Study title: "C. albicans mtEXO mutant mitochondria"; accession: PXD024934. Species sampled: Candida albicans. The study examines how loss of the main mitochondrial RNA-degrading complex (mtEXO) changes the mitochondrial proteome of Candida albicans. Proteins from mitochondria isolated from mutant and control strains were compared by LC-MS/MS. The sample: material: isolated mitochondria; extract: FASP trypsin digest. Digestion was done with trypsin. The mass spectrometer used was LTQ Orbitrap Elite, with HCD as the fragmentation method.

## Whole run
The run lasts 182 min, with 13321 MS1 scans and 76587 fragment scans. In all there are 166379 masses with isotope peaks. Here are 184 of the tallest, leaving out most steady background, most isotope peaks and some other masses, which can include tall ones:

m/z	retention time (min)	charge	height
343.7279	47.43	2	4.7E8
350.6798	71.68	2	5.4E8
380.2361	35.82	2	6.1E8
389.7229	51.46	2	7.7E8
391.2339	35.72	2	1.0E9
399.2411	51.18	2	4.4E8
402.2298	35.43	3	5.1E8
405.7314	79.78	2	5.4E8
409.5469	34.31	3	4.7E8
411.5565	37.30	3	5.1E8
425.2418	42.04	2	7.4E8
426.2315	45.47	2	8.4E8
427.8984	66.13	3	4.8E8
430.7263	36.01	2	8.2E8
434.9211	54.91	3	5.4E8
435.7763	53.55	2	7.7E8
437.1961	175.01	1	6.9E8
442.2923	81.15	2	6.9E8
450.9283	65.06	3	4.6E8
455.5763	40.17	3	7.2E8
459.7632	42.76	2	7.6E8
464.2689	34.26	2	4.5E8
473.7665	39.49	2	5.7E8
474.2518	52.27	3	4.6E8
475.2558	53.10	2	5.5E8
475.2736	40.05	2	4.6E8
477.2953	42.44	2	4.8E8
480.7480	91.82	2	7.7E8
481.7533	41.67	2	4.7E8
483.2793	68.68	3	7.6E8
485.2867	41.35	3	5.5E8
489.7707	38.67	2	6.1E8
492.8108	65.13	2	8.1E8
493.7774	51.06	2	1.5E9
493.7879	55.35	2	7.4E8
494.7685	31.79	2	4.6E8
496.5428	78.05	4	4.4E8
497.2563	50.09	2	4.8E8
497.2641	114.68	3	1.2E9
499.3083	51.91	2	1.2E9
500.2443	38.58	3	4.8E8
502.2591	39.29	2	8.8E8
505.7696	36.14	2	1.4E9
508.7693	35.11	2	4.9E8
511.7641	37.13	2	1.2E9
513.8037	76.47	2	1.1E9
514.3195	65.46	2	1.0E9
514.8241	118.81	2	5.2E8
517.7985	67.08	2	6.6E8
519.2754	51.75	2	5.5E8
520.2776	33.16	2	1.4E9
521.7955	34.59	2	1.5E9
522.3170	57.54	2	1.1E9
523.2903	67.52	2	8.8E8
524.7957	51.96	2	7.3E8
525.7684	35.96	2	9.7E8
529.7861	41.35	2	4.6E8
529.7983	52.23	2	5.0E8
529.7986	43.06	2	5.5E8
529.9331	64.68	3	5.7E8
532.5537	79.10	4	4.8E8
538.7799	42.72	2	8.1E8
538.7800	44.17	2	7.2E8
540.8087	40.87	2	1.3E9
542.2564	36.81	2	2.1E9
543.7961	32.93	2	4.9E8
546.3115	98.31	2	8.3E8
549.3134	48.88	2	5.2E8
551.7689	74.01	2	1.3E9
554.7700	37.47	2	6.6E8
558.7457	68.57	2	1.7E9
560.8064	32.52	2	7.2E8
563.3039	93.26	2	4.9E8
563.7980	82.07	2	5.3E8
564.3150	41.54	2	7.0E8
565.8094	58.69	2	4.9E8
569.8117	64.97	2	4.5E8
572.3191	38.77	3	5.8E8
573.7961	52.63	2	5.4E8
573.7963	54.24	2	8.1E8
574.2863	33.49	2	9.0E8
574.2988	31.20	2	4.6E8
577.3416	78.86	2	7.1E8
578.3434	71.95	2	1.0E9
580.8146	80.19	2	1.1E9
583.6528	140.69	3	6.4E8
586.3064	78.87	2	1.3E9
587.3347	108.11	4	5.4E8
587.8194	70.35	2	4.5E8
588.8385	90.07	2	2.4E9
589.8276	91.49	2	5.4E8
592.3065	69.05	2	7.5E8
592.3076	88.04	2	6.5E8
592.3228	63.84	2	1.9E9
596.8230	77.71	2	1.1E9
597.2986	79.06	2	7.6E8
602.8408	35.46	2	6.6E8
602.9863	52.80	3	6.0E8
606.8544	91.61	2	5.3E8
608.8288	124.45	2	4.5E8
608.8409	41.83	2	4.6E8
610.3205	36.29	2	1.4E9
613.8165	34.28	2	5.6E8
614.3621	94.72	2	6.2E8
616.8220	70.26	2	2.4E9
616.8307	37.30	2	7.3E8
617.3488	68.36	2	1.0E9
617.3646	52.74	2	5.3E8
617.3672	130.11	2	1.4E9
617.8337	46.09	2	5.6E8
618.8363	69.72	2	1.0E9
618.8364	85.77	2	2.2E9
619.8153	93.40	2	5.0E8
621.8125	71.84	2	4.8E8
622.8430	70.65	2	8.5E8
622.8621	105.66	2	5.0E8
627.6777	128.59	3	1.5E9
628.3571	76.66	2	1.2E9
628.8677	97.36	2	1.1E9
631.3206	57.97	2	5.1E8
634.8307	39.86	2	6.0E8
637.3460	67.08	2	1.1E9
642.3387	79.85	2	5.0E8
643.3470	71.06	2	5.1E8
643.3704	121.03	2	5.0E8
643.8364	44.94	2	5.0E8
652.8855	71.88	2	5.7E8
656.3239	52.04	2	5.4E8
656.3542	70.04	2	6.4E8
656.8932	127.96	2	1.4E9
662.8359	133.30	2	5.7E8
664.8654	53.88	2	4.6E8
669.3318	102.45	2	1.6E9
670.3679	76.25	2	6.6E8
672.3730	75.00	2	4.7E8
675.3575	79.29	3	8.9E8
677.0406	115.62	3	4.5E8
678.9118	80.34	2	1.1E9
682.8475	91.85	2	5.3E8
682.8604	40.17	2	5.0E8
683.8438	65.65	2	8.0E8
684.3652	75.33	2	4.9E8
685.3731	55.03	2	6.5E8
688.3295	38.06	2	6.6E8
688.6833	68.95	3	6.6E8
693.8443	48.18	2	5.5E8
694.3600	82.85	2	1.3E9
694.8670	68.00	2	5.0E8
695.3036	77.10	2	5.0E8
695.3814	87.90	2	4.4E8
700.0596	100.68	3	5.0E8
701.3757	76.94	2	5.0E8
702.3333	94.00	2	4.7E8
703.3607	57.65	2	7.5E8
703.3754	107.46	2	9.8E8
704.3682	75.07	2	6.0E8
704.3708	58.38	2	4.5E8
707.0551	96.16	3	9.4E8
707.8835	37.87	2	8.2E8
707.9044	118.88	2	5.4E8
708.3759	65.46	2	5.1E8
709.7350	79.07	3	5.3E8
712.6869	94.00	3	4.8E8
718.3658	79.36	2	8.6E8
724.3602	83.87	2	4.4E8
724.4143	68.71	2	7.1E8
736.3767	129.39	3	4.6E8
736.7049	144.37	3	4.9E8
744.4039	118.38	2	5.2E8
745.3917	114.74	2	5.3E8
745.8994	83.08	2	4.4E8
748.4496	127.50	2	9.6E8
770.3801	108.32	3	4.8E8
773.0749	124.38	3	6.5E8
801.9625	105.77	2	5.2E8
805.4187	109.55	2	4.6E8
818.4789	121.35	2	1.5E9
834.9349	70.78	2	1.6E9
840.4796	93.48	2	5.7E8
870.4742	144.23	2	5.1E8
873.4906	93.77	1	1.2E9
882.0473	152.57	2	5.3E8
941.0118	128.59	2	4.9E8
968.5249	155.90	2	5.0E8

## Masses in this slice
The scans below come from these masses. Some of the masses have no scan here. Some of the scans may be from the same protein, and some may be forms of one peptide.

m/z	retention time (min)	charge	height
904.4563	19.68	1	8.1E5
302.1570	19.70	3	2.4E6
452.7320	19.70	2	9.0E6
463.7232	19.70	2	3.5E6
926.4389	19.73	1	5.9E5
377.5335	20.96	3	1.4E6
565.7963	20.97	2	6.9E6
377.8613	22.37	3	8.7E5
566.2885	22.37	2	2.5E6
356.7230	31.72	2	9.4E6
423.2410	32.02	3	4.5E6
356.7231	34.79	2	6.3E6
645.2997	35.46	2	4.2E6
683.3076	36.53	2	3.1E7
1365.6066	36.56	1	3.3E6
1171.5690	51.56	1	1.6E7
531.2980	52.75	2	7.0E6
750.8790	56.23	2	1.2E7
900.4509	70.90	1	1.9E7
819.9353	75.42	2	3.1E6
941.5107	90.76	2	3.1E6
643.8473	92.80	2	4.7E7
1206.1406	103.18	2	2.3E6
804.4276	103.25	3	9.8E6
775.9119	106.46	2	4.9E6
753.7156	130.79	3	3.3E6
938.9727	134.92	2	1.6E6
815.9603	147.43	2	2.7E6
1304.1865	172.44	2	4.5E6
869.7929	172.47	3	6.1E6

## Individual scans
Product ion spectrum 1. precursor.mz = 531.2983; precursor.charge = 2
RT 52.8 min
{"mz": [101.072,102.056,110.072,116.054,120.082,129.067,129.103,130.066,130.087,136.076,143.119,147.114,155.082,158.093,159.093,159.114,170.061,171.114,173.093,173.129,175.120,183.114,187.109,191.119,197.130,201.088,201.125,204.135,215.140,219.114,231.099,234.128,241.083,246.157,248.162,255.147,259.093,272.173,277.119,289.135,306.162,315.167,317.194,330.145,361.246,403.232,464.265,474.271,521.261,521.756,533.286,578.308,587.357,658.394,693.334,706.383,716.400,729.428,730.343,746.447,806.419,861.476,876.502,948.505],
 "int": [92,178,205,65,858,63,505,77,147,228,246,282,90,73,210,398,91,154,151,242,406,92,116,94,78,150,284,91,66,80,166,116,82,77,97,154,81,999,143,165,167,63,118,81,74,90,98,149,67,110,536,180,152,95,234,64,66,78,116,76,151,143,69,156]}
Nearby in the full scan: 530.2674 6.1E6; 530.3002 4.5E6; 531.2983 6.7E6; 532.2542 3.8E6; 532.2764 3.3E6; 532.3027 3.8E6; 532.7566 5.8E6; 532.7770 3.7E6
Possible identities:
1. LSDSANLLTK (secure, 99%)
Protein: Proline dehydrogenase (PUT1, A0A1D8PNH4)
Peak annotations: 129.103 is y1-H2O, 201.125 is b2, 147.114 is y1, 173.129 is a2, 948.505 is y9, 130.087 is y1-NH3, 861.476 is y8, 248.162 is y2, 183.114 is b2-H2O, 746.447 is y7, 361.246 is y3

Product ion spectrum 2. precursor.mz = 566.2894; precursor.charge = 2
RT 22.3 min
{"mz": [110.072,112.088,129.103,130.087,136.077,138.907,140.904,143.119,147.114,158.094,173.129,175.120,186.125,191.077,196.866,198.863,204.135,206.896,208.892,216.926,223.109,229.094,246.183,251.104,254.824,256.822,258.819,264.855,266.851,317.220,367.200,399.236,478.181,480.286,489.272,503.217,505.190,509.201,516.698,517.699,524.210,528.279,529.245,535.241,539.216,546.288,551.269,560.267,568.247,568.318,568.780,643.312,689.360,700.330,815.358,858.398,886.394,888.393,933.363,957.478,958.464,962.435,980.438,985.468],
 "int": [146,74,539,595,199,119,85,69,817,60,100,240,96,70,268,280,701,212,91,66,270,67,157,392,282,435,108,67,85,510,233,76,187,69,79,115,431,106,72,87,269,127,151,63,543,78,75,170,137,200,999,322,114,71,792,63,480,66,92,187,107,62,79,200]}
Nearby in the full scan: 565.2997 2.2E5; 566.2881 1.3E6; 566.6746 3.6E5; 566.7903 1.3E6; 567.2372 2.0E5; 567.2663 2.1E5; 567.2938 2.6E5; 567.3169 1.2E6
Possible identities:
1. RLEEN(+0.98)GDAVK (secure, 99%)
Protein: Proline dehydrogenase (PUT1, A0A1D8PNH4)
Peak annotations: 147.114 is y1, 815.358 is b7, 130.087 is y1-NH3, 129.103 is y1-H2O, 317.220 is y3, 886.394 is b8, 643.312 is b5, 985.468 is b9, 246.183 is y2, 528.279 is b4, 489.272 is y5, 399.236 is b3, 112.088 is imm(R-NH3), 700.330 is b6, 858.398 is a8

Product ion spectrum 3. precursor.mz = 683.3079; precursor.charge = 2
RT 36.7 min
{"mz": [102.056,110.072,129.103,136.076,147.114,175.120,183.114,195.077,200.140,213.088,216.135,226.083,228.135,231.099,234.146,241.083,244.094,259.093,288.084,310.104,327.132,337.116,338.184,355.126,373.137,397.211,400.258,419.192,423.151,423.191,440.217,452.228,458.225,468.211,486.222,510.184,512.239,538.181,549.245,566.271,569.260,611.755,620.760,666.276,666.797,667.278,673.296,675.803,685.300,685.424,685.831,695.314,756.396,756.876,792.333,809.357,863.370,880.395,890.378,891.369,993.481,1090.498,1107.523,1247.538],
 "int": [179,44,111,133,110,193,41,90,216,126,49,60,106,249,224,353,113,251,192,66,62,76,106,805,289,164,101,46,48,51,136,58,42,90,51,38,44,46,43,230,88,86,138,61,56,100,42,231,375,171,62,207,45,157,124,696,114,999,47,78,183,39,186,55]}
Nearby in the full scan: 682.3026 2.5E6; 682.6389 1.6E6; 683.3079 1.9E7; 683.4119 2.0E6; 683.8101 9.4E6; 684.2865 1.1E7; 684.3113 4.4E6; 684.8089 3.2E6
Possible identities:
1. EENLANENNYR (secure, 99%)
Protein: Proline dehydrogenase (PUT1, A0A1D8PNH4)
Peak annotations: 880.395 is y7, 355.126 is b3-H2O, 809.357 is y6, 241.083 is b2-H2O, 373.137 is b3, 259.093 is b2, 231.099 is a2, 566.271 is y4, 200.140 is internal-NL-CO, 695.314 is y5, 175.120 is y1, 1107.523 is y9, 993.481 is y8, 102.056 is a1, 136.076 is imm(Y), 792.333 is y6-NH3, 863.370 is y7-NH3, 244.094 is internal-EN, 228.135 is internal-NL, 338.184 is y2, 468.211 is b4-H2O, 226.083 is internal-EN-H2O, 452.228 is y3, 486.222 is b4, 549.245 is y4-NH3, 458.225 is a4, 1090.498 is y9-NH3

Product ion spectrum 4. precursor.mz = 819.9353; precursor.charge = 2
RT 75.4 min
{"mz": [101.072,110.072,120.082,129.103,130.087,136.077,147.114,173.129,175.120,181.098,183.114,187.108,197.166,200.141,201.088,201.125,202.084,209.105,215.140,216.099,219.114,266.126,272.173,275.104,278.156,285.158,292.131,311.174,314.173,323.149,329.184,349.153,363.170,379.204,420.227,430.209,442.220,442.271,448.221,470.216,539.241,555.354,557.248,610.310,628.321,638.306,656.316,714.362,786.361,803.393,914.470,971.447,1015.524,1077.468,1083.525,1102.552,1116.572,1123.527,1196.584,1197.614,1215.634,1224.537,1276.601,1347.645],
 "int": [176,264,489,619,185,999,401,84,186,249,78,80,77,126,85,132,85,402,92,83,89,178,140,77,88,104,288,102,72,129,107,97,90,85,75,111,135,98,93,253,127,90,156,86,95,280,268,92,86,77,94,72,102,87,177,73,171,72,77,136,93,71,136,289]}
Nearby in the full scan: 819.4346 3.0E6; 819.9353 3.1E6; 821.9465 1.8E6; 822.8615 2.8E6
Possible identities:
1. KAELLLDQANYTMK as its M+1 isotope (secure, 99%)
Protein: Formin BNI1 (BNI1, Q5AL52)
Peak annotations: 136.077 is imm(Y), 129.103 is y1-H2O, 147.114 is y1, 638.306 is y5-H2O, 656.316 is y5, 130.087 is y1-NH3, 1083.525 is y9, 101.072 is imm(Q), 200.141 is b2, 329.184 is b3, 311.174 is b3-H2O, 442.271 is b4, 349.153 is internal-ANY, 555.354 is b5, 278.156 is y2, 379.204 is y3, 183.114 is b2-NH3, 314.173 is internal-AEL

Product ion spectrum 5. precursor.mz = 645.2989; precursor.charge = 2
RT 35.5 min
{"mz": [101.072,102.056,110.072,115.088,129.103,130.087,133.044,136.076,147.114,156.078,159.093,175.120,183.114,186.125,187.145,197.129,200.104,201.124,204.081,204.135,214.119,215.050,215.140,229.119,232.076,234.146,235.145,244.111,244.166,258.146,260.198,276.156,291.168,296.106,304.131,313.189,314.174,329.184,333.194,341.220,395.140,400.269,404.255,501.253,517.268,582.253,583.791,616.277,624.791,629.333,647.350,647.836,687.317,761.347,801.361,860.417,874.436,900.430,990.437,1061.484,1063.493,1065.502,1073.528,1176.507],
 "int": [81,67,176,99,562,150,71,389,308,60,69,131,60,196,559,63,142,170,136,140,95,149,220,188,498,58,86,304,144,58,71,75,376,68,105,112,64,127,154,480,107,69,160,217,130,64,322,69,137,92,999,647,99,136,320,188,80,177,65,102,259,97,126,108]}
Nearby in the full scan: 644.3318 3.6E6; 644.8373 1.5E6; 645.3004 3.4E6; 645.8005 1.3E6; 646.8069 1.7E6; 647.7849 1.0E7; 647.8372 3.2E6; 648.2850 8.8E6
Possible identities:
1. IDANNDEEELK (probable, 90%)
Protein: Formin BNI1 (BNI1, Q5AL52)
Peak annotations: 129.103 is y1-H2O, 147.114 is y1, 501.253 is y4-NH3, 229.119 is b2, 201.124 is a2, 130.087 is y1-NH3, 1176.507 is y10, 1061.484 is y9, 260.198 is y2, 102.056 is imm(E), 990.437 is y8
Probably mixed in: TLNVVNDQQEK, charge 2, m/z 644.33; its peaks: 215.140 is b2, 276.156 is y2, 329.184 is b3, 761.347 is y6, 860.417 is y7, 1073.528 is y9

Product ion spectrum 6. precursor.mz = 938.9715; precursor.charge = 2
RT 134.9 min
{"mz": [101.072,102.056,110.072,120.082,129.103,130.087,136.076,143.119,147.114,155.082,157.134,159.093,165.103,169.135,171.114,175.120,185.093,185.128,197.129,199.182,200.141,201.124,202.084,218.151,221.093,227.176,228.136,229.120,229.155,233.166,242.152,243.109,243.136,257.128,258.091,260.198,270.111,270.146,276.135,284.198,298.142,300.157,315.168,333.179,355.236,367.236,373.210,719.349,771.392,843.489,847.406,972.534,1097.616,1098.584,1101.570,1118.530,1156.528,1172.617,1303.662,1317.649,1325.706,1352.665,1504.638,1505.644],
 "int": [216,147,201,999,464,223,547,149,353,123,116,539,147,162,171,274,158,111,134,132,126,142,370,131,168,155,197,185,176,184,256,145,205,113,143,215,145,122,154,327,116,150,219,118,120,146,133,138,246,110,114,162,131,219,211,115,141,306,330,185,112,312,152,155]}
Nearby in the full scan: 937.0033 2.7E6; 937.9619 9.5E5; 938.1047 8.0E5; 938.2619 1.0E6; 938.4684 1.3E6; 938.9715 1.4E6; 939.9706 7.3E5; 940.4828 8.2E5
Possible identities:
1. TDWFNIVEVPAETPEK as its M+2 isotope (uncertain, 45%)
2. another sequence or form (uncertain, 55%)
Protein: RNA-binding ribosome biosynthesis protein (MAK21, Q5ANI8), if the peptide is right
Peak annotations: 120.082 is imm(F), 159.093 is imm(W), 129.103 is y1-H2O, 147.114 is y1, 771.392 is y7, 130.087 is y1-NH3, 1098.584 is y10, 102.056 is imm(E), 373.210 is y3, 298.142 is internal-PAE, 1325.706 is y12

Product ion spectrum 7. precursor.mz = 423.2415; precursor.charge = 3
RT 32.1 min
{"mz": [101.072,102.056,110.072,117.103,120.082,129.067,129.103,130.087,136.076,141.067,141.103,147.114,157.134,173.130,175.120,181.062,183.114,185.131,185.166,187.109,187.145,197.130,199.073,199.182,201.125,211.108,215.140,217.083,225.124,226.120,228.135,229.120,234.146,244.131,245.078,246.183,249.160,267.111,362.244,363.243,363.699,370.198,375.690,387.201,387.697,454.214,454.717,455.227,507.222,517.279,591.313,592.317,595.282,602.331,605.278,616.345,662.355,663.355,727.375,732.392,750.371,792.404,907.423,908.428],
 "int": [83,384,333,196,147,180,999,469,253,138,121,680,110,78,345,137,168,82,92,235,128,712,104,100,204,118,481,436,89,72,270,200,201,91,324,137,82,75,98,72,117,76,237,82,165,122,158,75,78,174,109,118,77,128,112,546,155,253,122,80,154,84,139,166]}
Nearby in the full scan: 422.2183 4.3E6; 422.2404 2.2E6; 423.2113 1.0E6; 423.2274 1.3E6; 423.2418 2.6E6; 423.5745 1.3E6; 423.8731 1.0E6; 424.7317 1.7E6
Possible identities:
1. KEHELANSLVK (uncertain, 45%)
2. another sequence or form (uncertain, 55%)
Protein: RNA-binding ribosome biosynthesis protein (MAK21, Q5ANI8), if the peptide is right
Peak annotations: 129.103 is y1-H2O, 147.114 is y1, 215.140 is y4-NH3++, 130.087 is y1-NH3, 102.056 is imm(E), 110.072 is imm(H), 246.183 is y2, 507.222 is b4-NH3, 455.227 is b8++

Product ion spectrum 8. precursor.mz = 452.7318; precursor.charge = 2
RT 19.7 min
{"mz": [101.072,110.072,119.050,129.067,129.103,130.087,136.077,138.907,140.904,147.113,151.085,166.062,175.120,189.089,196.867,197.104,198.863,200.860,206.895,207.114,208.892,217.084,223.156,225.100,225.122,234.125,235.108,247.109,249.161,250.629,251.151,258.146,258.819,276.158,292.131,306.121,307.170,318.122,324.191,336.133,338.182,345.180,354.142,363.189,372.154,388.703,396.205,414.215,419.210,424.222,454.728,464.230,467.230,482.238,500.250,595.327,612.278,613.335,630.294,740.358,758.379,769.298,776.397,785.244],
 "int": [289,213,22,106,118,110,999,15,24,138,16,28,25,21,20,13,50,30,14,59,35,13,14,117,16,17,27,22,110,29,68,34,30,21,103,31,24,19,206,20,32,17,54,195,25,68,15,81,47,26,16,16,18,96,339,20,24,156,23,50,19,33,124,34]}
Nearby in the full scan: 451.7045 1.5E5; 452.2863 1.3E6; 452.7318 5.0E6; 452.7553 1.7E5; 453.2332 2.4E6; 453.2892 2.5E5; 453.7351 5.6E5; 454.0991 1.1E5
Possible identities:
1. GAYIHSEK (secure, 99%)
Protein: Proline dehydrogenase (PUT1, A0A1D8PNH4)
Peak annotations: 136.077 is imm(Y), 500.250 is y4, 101.072 is a2, 110.072 is imm(H), 363.189 is y3, 613.335 is y5, 147.113 is y1, 776.397 is y6, 129.103 is y1-H2O, 225.100 is internal-HS, 130.087 is y1-NH3, 129.067 is b2, 292.131 is b3, 482.238 is y4-H2O, 414.215 is internal-YIH, 251.151 is internal-IH, 388.703 is y6++, 207.114 is internal-AY-CO, 354.142 is internal-HSE, 258.146 is y2-H2O, 338.182 is internal-IHS, 250.629 is y4++, 235.108 is internal-AY, 424.222 is y7++, 307.170 is y5++, 189.089 is internal-SE-CO, 276.158 is y2, 595.327 is y5-H2O, 336.133 is internal-HSE-H2O, 467.230 is internal-IHSE, 345.180 is y3-H2O, 223.156 is internal-IH-CO, 217.084 is internal-SE, 197.104 is internal-HS-CO

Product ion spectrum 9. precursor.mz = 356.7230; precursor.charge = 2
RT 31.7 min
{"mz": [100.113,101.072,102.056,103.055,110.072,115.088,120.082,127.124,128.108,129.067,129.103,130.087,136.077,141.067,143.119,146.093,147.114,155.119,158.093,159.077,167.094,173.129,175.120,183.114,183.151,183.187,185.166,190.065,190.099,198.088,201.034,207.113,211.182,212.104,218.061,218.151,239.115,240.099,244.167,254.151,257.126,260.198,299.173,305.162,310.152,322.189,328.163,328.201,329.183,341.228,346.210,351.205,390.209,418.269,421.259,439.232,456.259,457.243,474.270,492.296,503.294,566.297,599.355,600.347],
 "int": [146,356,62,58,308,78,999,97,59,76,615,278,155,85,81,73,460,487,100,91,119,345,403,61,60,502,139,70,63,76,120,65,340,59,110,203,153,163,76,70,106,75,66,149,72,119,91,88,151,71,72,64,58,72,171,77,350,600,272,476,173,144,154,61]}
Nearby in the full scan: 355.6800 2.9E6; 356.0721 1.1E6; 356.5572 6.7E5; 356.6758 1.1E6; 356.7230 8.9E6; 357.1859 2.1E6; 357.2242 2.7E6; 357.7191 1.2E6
Possible identities:
1. KPATPAK (favoured, 75%)
2. another sequence or form (outside chance, 25%)
Protein: RNA-binding ribosome biosynthesis protein (MAK21, Q5ANI8), if the peptide is right
Peak annotations: 129.103 is y1-H2O, 147.114 is y1, 130.087 is y1-NH3, 218.151 is y2

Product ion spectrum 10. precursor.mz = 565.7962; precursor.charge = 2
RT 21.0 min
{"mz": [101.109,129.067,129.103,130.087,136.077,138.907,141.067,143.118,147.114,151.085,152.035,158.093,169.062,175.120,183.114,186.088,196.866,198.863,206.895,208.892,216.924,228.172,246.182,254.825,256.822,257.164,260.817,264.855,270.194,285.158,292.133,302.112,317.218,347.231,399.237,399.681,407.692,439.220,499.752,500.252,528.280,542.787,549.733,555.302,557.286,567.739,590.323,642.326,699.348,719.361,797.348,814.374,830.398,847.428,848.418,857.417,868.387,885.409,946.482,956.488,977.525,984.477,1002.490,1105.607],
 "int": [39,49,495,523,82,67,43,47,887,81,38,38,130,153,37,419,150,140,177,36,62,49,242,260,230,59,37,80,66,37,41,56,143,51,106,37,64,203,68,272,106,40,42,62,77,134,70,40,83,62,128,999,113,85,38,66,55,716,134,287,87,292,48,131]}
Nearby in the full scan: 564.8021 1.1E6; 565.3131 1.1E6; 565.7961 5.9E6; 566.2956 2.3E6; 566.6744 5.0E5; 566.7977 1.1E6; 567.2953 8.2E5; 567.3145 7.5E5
Relative to scan 2, the neutral mass is about 0.99 Da lighter. Shared peaks include scan 2's b3, b4, y1, y2 and y3. Shifted by that mass: that scan's b5 to 642.326, b6 to 699.348, b7 to 814.374, b8 to 885.409, b9 to 984.477.
Possible identities:
1. RLEENGDAVK (secure, 99%)
Protein: Proline dehydrogenase (PUT1, A0A1D8PNH4)
Peak annotations: 814.374 is b7, 147.114 is y1, 885.409 is b8, 130.087 is y1-NH3, 129.103 is y1-H2O, 984.477 is b9, 956.488 is y9-H2O, 246.182 is y2, 317.218 is y3, 797.348 is b7-NH3, 399.237 is b3, 528.280 is b4, 699.348 is b6, 557.286 is prec-NH3++, 857.417 is a8, 270.194 is b2, 407.692 is b7++, 868.387 is b8-NH3, 228.172 is y2-H2O, 642.326 is b5, 101.109 is imm(K)

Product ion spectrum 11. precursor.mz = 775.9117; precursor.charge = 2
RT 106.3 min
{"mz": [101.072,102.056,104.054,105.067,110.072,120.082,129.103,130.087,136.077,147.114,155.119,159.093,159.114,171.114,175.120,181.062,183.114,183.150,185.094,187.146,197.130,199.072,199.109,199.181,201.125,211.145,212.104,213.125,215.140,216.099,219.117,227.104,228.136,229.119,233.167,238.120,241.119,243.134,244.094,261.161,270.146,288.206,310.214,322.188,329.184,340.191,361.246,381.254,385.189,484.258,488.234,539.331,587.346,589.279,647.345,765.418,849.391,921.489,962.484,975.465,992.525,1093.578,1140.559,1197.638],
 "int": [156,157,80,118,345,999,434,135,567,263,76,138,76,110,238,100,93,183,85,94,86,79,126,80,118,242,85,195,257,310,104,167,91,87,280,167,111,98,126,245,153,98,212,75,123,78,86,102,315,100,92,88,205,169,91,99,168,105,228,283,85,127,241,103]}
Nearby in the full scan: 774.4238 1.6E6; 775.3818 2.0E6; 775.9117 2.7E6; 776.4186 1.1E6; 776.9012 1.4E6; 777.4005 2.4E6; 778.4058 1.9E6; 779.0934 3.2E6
Possible identities:
1. FLSQILSDGTLNDK (probable, 90%)
Protein: RNA-binding ribosome biosynthesis protein (MAK21, Q5ANI8)
Peak annotations: 120.082 is imm(F), 129.103 is y1-H2O, 233.167 is a2, 147.114 is y1, 261.161 is b2, 962.484 is y9, 849.391 is y8, 101.072 is imm(Q), 130.087 is y1-NH3, 329.184 is internal-LSQ, 647.345 is y6

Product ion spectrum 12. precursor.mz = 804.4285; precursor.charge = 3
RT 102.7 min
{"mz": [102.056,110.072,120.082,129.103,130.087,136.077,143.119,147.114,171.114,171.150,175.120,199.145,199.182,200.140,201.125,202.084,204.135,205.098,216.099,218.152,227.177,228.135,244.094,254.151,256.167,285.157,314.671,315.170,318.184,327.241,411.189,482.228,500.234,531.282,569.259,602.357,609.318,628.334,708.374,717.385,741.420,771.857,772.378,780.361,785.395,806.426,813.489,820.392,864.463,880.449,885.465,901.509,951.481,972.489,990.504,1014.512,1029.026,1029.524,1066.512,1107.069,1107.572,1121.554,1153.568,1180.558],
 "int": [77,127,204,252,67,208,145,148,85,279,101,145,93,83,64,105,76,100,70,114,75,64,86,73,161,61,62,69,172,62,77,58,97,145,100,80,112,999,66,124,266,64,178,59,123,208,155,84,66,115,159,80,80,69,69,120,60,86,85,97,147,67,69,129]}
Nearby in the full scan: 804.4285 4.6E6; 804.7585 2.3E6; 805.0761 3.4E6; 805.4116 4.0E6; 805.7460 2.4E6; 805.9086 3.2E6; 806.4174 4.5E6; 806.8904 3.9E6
Possible identities:
1. VVGVIDAEKHELQEGVYELQR (probable, 90%)
Protein: Proline dehydrogenase (PUT1, A0A1D8PNH4)
Peak annotations: 171.150 is a2, 136.077 is imm(Y), 256.167 is b3, 1107.572 is y19++ M+1, 199.145 is b2, 110.072 is imm(H), 609.318 is y10-NH3++, 175.120 is y1, 1107.069 is y19++, 1029.524 is y17++ M+1, 102.056 is imm(E), 972.489 is y16++, 708.374 is y5, 864.463 is y7, 1029.026 is y17++

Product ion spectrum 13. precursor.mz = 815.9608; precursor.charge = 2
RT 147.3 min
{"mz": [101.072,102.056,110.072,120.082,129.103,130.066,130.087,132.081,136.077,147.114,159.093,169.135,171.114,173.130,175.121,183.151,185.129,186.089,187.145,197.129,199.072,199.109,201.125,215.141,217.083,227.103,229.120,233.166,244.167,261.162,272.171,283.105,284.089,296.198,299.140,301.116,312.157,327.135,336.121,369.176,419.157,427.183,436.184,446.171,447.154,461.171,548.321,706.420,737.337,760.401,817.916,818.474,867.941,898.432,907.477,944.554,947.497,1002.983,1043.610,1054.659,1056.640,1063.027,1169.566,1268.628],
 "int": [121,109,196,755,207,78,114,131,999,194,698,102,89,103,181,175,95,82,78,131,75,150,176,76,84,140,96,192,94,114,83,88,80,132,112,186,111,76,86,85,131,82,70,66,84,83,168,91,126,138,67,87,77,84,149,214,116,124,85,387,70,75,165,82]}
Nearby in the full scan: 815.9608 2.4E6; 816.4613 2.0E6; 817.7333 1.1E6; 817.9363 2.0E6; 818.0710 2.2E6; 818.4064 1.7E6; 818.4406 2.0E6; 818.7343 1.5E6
Possible identities:
1. QGDYLPVVIDTVLAK (probable, 90%)
Protein: Peroxisomal ATPase PEX6 (PEX6, Q59ZE6)
Peak annotations: 136.077 is imm(Y), 1054.659 is y10, 129.103 is y1-H2O, 147.114 is y1, 301.116 is b3, 201.125 is y2-NH3, 296.198 is internal-PVV, 101.072 is a1, 130.087 is y1-NH3, 283.105 is b3-H2O, 336.121 is internal-GDY, 447.154 is b4-NH3, 186.089 is b2, 284.089 is b3-NH3, 446.171 is b4-H2O

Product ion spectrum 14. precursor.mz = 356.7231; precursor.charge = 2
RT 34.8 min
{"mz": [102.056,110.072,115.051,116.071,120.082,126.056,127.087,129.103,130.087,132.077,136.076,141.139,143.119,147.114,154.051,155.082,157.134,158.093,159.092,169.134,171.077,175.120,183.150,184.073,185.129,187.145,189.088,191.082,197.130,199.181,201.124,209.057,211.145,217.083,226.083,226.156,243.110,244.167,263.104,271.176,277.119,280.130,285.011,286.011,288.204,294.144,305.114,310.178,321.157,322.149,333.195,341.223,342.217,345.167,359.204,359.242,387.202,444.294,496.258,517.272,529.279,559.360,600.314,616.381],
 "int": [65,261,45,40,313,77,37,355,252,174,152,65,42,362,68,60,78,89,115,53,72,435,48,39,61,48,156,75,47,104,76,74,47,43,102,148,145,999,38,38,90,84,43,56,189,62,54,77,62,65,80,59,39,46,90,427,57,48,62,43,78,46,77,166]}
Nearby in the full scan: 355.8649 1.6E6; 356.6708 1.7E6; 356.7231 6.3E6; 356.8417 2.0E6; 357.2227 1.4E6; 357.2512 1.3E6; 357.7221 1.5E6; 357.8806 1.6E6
Possible identities:
1. KPATPAK (uncertain, 50%)
2. another sequence or form (uncertain, 50%)
Protein: RNA-binding ribosome biosynthesis protein (MAK21, Q5ANI8), if the peptide is right
Peak annotations: 147.114 is y1, 129.103 is y1-H2O, 130.087 is y1-NH3, 226.156 is b2, 201.124 is y2-NH3

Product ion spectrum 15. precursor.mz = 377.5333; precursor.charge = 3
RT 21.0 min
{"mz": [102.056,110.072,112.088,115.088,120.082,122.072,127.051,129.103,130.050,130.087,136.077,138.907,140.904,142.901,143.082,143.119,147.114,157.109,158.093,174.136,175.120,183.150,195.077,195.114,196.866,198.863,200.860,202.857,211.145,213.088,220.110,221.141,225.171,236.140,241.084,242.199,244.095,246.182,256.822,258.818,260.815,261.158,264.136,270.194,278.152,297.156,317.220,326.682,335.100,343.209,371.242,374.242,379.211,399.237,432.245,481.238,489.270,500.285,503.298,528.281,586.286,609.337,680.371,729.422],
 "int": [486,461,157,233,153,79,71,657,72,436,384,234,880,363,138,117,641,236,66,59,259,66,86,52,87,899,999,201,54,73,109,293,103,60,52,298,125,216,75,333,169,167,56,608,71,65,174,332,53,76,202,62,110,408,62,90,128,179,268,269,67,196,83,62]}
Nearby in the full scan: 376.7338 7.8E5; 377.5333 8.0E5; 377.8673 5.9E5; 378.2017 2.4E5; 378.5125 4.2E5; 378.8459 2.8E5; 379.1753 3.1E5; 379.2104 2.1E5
Same neutral mass as scan 10, in a different charge state and at about the same time. Shared peaks include that scan's b2, b3, b4, y1, y2 and y3.
Possible identities:
1. RLEENGDAVK (secure, 99%)
Protein: Proline dehydrogenase (PUT1, A0A1D8PNH4)
Peak annotations: 129.103 is y1-H2O, 147.114 is y1, 270.194 is b2, 102.056 is imm(E), 130.087 is y1-NH3, 399.237 is b3, 242.199 is a2, 528.281 is b4, 246.182 is y2, 371.242 is a3, 500.285 is a4, 317.220 is y3, 112.088 is imm(R-NH3), 489.270 is y5, 244.095 is internal-GDA, 586.286 is y6-NH3, 432.245 is y4

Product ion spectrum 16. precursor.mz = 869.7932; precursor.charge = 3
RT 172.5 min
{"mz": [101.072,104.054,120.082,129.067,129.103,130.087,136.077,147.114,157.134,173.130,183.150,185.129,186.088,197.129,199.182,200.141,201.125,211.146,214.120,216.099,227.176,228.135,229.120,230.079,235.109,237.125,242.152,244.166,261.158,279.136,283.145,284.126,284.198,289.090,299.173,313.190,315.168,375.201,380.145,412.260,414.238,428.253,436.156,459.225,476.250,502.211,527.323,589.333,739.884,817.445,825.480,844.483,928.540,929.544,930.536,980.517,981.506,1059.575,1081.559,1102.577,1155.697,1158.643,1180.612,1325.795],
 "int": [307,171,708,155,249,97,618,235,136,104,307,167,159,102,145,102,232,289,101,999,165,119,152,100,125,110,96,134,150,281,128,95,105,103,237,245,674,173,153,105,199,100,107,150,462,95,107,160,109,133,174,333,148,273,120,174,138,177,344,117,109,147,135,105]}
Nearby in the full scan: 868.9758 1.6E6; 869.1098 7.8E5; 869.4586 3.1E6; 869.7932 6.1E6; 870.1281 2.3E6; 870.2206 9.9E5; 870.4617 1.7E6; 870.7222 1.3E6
Possible identities:
1. TNVVLGQLLGMADNVTYDLITNNK as its M+1 isotope (secure, 98%)
Protein: Proline dehydrogenase (PUT1, A0A1D8PNH4)
Peak annotations: 216.099 is b2, 315.168 is b3, 136.077 is imm(Y), 476.250 is y4, 1081.559 is y9, 101.072 is imm(Q), 129.103 is y1-H2O, 313.190 is internal-NVV, 299.173 is internal-LGQ, 147.114 is y1, 414.238 is b4, 825.480 is b8, 980.517 is y8, 375.201 is y3, 104.054 is imm(M), 589.333 is y5, 380.145 is internal-TYD, 261.158 is y2, 459.225 is y4-NH3, 817.445 is y7, 527.323 is b5, 412.260 is internal-LGQL, 284.198 is internal-LLG, 130.087 is y1-NH3

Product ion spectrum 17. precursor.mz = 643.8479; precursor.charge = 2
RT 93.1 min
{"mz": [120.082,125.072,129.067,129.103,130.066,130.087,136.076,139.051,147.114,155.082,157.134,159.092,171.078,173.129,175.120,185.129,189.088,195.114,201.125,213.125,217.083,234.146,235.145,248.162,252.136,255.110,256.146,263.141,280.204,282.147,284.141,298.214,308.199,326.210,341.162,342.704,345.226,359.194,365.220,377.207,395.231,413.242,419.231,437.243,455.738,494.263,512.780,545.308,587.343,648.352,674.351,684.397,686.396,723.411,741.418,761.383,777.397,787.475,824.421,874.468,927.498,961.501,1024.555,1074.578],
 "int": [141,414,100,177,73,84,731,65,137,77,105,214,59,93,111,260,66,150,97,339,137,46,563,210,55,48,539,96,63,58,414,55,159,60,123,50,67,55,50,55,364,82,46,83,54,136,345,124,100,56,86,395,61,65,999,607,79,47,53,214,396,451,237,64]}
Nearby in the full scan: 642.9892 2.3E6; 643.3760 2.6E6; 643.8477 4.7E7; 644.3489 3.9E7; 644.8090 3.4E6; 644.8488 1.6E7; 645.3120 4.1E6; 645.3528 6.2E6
Possible identities:
1. YVPWGPPLETK (secure, 99%)
Protein: Proline dehydrogenase (PUT1, A0A1D8PNH4)
Peak annotations: 741.418 is y7, 136.076 is imm(Y), 235.145 is a2, 256.146 is internal-PW-CO, 284.141 is internal-PW, 927.498 is y8, 684.397 is y6, 512.780 is y9++, 1024.555 is y9, 159.092 is imm(W), 248.162 is y2, 129.103 is y1-H2O, 308.199 is internal-PPL, 195.114 is internal-PP, 147.114 is y1, 341.162 is internal-PWG, 587.343 is y5, 263.141 is b2, 130.087 is y1-NH3, 437.243 is internal-PPLE, 155.082 is internal-GP, 723.411 is y7-H2O, 648.352 is internal-PWGPPL, 252.136 is internal-GPP, 377.207 is y3, 359.194 is y3-H2O, 455.738 is y8-NH3++, 365.220 is internal-GPPL, 342.704 is y6++

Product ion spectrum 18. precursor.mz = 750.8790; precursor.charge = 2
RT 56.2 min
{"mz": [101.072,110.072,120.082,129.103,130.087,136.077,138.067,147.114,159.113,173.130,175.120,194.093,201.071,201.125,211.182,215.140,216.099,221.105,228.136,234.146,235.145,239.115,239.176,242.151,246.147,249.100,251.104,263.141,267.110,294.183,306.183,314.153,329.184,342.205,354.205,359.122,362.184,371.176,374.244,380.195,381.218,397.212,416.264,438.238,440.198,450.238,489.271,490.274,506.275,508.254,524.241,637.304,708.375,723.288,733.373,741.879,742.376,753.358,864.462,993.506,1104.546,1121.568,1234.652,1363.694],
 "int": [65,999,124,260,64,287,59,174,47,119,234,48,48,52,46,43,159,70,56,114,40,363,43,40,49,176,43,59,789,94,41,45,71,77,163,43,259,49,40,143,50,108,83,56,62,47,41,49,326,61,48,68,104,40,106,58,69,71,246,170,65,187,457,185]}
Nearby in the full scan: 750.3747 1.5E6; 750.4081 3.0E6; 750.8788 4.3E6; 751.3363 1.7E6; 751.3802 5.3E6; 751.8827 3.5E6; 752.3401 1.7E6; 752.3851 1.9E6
Against scan 12, the neutral mass is about 910.52 Da lighter. Recurring here: scan 12's y1, y5 and y7.
Possible identities:
1. HELQEGVYELQR (secure, 99%)
Protein: Proline dehydrogenase (PUT1, A0A1D8PNH4)
Peak annotations: 110.072 is imm(H), 267.110 is b2, 1234.652 is y10, 239.115 is a2, 136.077 is imm(Y), 362.184 is b3-H2O, 864.462 is y7, 175.120 is y1, 1121.568 is y9, 1363.694 is y11, 249.100 is b2-H2O, 993.506 is y8, 380.195 is b3, 708.375 is y5, 416.264 is y3, 742.376 is prec-H2O++ M+1, 637.304 is b5, 101.072 is imm(Q), 1104.546 is y9-NH3, 508.254 is b4, 263.141 is internal-VY, 741.879 is prec-H2O++, 235.145 is internal-VY-CO, 242.151 is internal-LQ

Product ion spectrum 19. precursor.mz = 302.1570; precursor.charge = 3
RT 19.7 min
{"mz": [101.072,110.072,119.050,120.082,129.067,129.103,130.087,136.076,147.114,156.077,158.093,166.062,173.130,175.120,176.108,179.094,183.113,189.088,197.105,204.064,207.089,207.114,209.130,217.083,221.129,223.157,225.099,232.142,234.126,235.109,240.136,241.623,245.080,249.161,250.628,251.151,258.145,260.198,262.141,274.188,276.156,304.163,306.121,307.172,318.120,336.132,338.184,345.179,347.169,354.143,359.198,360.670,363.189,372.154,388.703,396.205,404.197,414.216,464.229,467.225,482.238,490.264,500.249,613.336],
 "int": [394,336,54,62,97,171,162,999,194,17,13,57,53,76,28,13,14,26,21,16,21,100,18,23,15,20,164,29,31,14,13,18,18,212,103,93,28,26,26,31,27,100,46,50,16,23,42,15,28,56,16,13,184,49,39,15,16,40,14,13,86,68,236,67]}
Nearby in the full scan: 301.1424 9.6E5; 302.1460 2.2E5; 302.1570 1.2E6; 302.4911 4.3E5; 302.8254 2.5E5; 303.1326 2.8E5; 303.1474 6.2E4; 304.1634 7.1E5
The same neutral mass as scan 8, in a different charge state and at about the same time. Shared peaks include scan 8's y1, y2, y3, y4, y4++, y5, y5++ and y6++.
Possible identities:
1. GAYIHSEK (secure, 99%)
Protein: Proline dehydrogenase (PUT1, A0A1D8PNH4)
Peak annotations: 136.076 is imm(Y), 101.072 is a2, 110.072 is imm(H), 500.249 is y4, 147.114 is y1, 363.189 is y3, 129.103 is y1-H2O, 225.099 is internal-HS, 130.087 is y1-NH3, 250.628 is y4++, 207.114 is internal-AY-CO, 129.067 is b2, 251.151 is internal-IH, 482.238 is y4-H2O, 613.336 is y5, 354.143 is internal-HSE, 307.172 is y5++, 338.184 is internal-IHS, 414.216 is internal-YIH, 388.703 is y6++, 258.145 is y2-H2O, 276.156 is y2, 189.088 is internal-SE-CO, 217.083 is internal-SE, 336.132 is internal-HSE-H2O, 207.089 is internal-HS-H2O, 197.105 is internal-HS-CO, 223.157 is internal-IH-CO, 241.623 is y4-H2O++, 345.179 is y3-H2O, 235.109 is internal-AY, 467.225 is internal-IHSE

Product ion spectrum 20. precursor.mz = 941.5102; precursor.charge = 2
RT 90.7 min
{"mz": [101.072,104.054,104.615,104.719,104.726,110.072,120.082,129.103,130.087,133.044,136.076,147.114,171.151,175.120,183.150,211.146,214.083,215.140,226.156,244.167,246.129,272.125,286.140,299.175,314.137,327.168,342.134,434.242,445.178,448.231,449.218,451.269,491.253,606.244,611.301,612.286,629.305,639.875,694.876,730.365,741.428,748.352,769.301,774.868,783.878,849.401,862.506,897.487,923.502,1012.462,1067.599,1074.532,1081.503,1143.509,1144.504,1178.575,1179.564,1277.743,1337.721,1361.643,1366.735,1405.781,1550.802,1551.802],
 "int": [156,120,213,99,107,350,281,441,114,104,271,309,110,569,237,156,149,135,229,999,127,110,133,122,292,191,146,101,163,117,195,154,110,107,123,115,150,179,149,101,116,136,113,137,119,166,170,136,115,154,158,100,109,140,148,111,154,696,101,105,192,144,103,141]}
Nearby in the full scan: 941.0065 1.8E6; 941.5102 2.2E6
Possible identities:
1. GSSIMQPLGGAHTGSLLVR as its M+1 isotope (uncertain, 60%)
2. another sequence or form (uncertain, 40%)
Protein: RNA-binding ribosome biosynthesis protein (MAK21, Q5ANI8), if the peptide is right
Peak annotations: 1277.743 is y13, 175.120 is y1, 110.072 is imm(H), 327.168 is b4-H2O, 1067.599 is y11, 101.072 is imm(Q), 694.876 is y14-NH3++, 214.083 is b3-H2O, 1405.781 is y14, 104.054 is imm(M)

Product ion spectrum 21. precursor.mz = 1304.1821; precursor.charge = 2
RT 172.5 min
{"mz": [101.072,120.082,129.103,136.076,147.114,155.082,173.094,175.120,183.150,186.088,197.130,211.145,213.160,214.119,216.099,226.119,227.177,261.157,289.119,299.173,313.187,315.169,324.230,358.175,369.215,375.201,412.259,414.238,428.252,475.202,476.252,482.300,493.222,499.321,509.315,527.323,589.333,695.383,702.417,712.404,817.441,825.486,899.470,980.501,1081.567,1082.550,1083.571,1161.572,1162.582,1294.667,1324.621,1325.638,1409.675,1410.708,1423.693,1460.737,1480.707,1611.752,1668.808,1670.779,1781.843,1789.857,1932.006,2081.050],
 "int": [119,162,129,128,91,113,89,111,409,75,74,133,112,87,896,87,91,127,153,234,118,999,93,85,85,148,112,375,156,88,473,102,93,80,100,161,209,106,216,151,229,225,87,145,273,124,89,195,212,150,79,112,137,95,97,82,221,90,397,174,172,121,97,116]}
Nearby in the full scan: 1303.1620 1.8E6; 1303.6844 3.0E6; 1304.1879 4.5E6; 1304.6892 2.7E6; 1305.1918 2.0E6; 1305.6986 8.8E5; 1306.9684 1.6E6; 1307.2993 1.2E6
Possible identities:
1. TNVVLGQLLGMADNVTYDLITNNK as its M+1 isotope (secure, 99%)
Protein: Proline dehydrogenase (PUT1, A0A1D8PNH4)
Peak annotations: 315.169 is b3, 216.099 is b2, 476.252 is y4, 1668.808 is y15, 414.238 is b4, 1081.567 is y9, 299.173 is internal-LGQ, 817.441 is y7, 825.486 is b8, 1480.707 is y13, 702.417 is y6, 589.333 is y5, 527.323 is b5, 712.404 is b7, 1294.667 is y11, 375.201 is y3, 980.501 is y8, 1409.675 is y12, 129.103 is y1-H2O, 136.076 is imm(Y), 261.157 is y2, 101.072 is imm(Q), 313.187 is internal-NVV, 213.160 is internal-VL, 412.259 is internal-LGQL, 695.383 is b7-NH3, 509.315 is b5-H2O, 147.114 is y1, 227.177 is internal-LL, 1611.752 is y14, 214.119 is internal-NV, 358.175 is y3-NH3, 186.088 is internal-GQ

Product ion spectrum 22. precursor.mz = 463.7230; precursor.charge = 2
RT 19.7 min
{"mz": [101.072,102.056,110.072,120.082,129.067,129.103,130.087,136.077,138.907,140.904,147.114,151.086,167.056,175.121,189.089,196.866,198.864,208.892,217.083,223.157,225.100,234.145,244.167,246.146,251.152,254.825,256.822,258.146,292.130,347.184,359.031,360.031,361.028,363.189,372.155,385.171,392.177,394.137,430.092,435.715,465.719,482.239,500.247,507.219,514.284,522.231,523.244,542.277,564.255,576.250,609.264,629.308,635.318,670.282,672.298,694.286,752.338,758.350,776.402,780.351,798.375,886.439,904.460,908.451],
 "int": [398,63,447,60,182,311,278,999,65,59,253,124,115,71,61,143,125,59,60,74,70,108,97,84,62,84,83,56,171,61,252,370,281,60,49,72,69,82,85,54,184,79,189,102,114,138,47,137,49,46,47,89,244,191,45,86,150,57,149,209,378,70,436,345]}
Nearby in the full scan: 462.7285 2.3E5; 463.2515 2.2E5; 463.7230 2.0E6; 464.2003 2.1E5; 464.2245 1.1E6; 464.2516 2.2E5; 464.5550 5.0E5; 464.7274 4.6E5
Relative to scan 19, this peptide measures about 21.98 Da heavier. Shared peaks include scan 19's b2 and y1. Moved by the same mass: that scan's y3 to 385.171, y4 to 522.231, y5 to 635.318.
Possible identities:
1. GAYIHSEK with a sodium ion in place of a proton (+21.982 Da); the site is not settled (probable, 90%)
Protein: Proline dehydrogenase (PUT1, A0A1D8PNH4)
Peak annotations: 136.077 is imm(Y), 110.072 is imm(H), 101.072 is a2, 798.375 is y6, 129.103 is y1-H2O, 130.087 is y1-NH3, 147.114 is y1, 635.318 is y5, 129.067 is b2, 292.130 is b3, 522.231 is y4, 542.277 is b5, 514.284 is a5, 629.308 is b6, 223.157 is internal-IH-CO, 385.171 is y3, 225.100 is internal-HS, 251.152 is internal-IH

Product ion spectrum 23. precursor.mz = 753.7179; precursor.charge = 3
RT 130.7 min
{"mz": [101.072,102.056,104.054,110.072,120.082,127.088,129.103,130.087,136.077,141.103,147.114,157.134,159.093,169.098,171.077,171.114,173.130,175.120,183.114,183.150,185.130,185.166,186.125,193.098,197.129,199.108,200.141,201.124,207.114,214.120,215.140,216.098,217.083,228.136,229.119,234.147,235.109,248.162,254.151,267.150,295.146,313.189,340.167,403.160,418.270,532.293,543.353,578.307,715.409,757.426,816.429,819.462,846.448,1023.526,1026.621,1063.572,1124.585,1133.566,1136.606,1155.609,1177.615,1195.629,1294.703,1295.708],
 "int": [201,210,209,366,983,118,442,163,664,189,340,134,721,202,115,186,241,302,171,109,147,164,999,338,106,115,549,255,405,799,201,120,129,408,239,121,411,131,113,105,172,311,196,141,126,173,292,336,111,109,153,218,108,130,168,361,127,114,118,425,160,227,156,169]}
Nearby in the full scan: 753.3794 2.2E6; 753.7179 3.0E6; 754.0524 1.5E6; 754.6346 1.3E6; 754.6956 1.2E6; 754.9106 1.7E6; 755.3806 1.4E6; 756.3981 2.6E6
Possible identities:
1. TDWFNIVEVPAETPEKLDR (probable, 90%)
Protein: RNA-binding ribosome biosynthesis protein (MAK21, Q5ANI8)
Peak annotations: 120.082 is imm(F), 159.093 is imm(W), 1155.609 is y10, 578.307 is y10++, 175.120 is y1, 102.056 is imm(E), 403.160 is b3, 217.083 is b2, 757.426 is y6

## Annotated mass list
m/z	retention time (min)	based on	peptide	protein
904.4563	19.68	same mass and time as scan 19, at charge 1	GAYIHSEK	PUT1
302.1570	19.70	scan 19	GAYIHSEK	PUT1
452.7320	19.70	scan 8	GAYIHSEK	PUT1
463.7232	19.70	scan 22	GAYIHSEK plus a sodium ion in place of a proton (+21.982 Da), site not determined	PUT1
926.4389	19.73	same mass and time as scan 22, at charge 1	GAYIHSEK with a sodium ion in place of a proton (+21.982 Da) (unlocalised)	PUT1
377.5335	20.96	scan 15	RLEENGDAVK	PUT1
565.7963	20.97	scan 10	RLEENGDAVK	PUT1
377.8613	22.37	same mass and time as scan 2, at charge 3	RLEEN(+0.98)GDAVK	PUT1
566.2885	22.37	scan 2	RLEEN(+0.98)GDAVK	PUT1
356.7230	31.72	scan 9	KPATPAK (uncertain)	MAK21, if the peptide is right
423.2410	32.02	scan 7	KEHELANSLVK (only a guess)	MAK21, if the peptide is right
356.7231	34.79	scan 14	KPATPAK (uncertain)	MAK21, if the peptide is right
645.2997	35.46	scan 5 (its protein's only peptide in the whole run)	IDANNDEEELK	BNI1 (rests on one peptide)
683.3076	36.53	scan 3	EENLANENNYR	PUT1
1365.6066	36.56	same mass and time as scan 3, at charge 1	EENLANENNYR	PUT1
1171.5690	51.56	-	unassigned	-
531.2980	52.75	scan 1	LSDSANLLTK	PUT1
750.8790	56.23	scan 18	HELQEGVYELQR	PUT1
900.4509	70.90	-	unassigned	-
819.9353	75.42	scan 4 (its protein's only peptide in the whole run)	KAELLLDQANYTMK as its M+1 isotope	BNI1 (rests on one peptide)
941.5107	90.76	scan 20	GSSIMQPLGGAHTGSLLVR as its M+1 isotope (uncertain)	MAK21, if the peptide is right
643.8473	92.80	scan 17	YVPWGPPLETK	PUT1
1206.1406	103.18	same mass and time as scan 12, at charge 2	VVGVIDAEKHELQEGVYELQR	PUT1
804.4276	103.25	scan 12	VVGVIDAEKHELQEGVYELQR	PUT1
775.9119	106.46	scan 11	FLSQILSDGTLNDK	MAK21
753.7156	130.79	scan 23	TDWFNIVEVPAETPEKLDR	MAK21
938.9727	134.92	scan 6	TDWFNIVEVPAETPEK as its M+2 isotope (only a guess)	MAK21, if the peptide is right
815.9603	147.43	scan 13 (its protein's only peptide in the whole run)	QGDYLPVVIDTVLAK	PEX6 (rests on one peptide)
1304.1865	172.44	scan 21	TNVVLGQLLGMADNVTYDLITNNK as its M+1 isotope	PUT1
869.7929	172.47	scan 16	TNVVLGQLLGMADNVTYDLITNNK as its M+1 isotope	PUT1

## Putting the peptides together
- Scans 1, 2, 3, 8, 10, 12, 15, 16, 17, 18, 19, 21 and 22: 8 peptides of Proline dehydrogenase (PUT1, A0A1D8PNH4). These scans cover residues 261-281, 304-324, 332-339, 411-434, 441-451 and 457-466 of its 489 residues.
- Scans 4 and 5: 2 peptides of Formin BNI1 (BNI1, Q5AL52). These scans cover residues 467-477 and 1472-1485 of its 1732 residues.
- Scans 11 and 23: 2 peptides of RNA-binding ribosome biosynthesis protein (MAK21, Q5ANI8). These scans cover residues 230-248 and 282-295 of its 1066 residues. Scans 6, 7, 9, 14 and 20 may belong here too.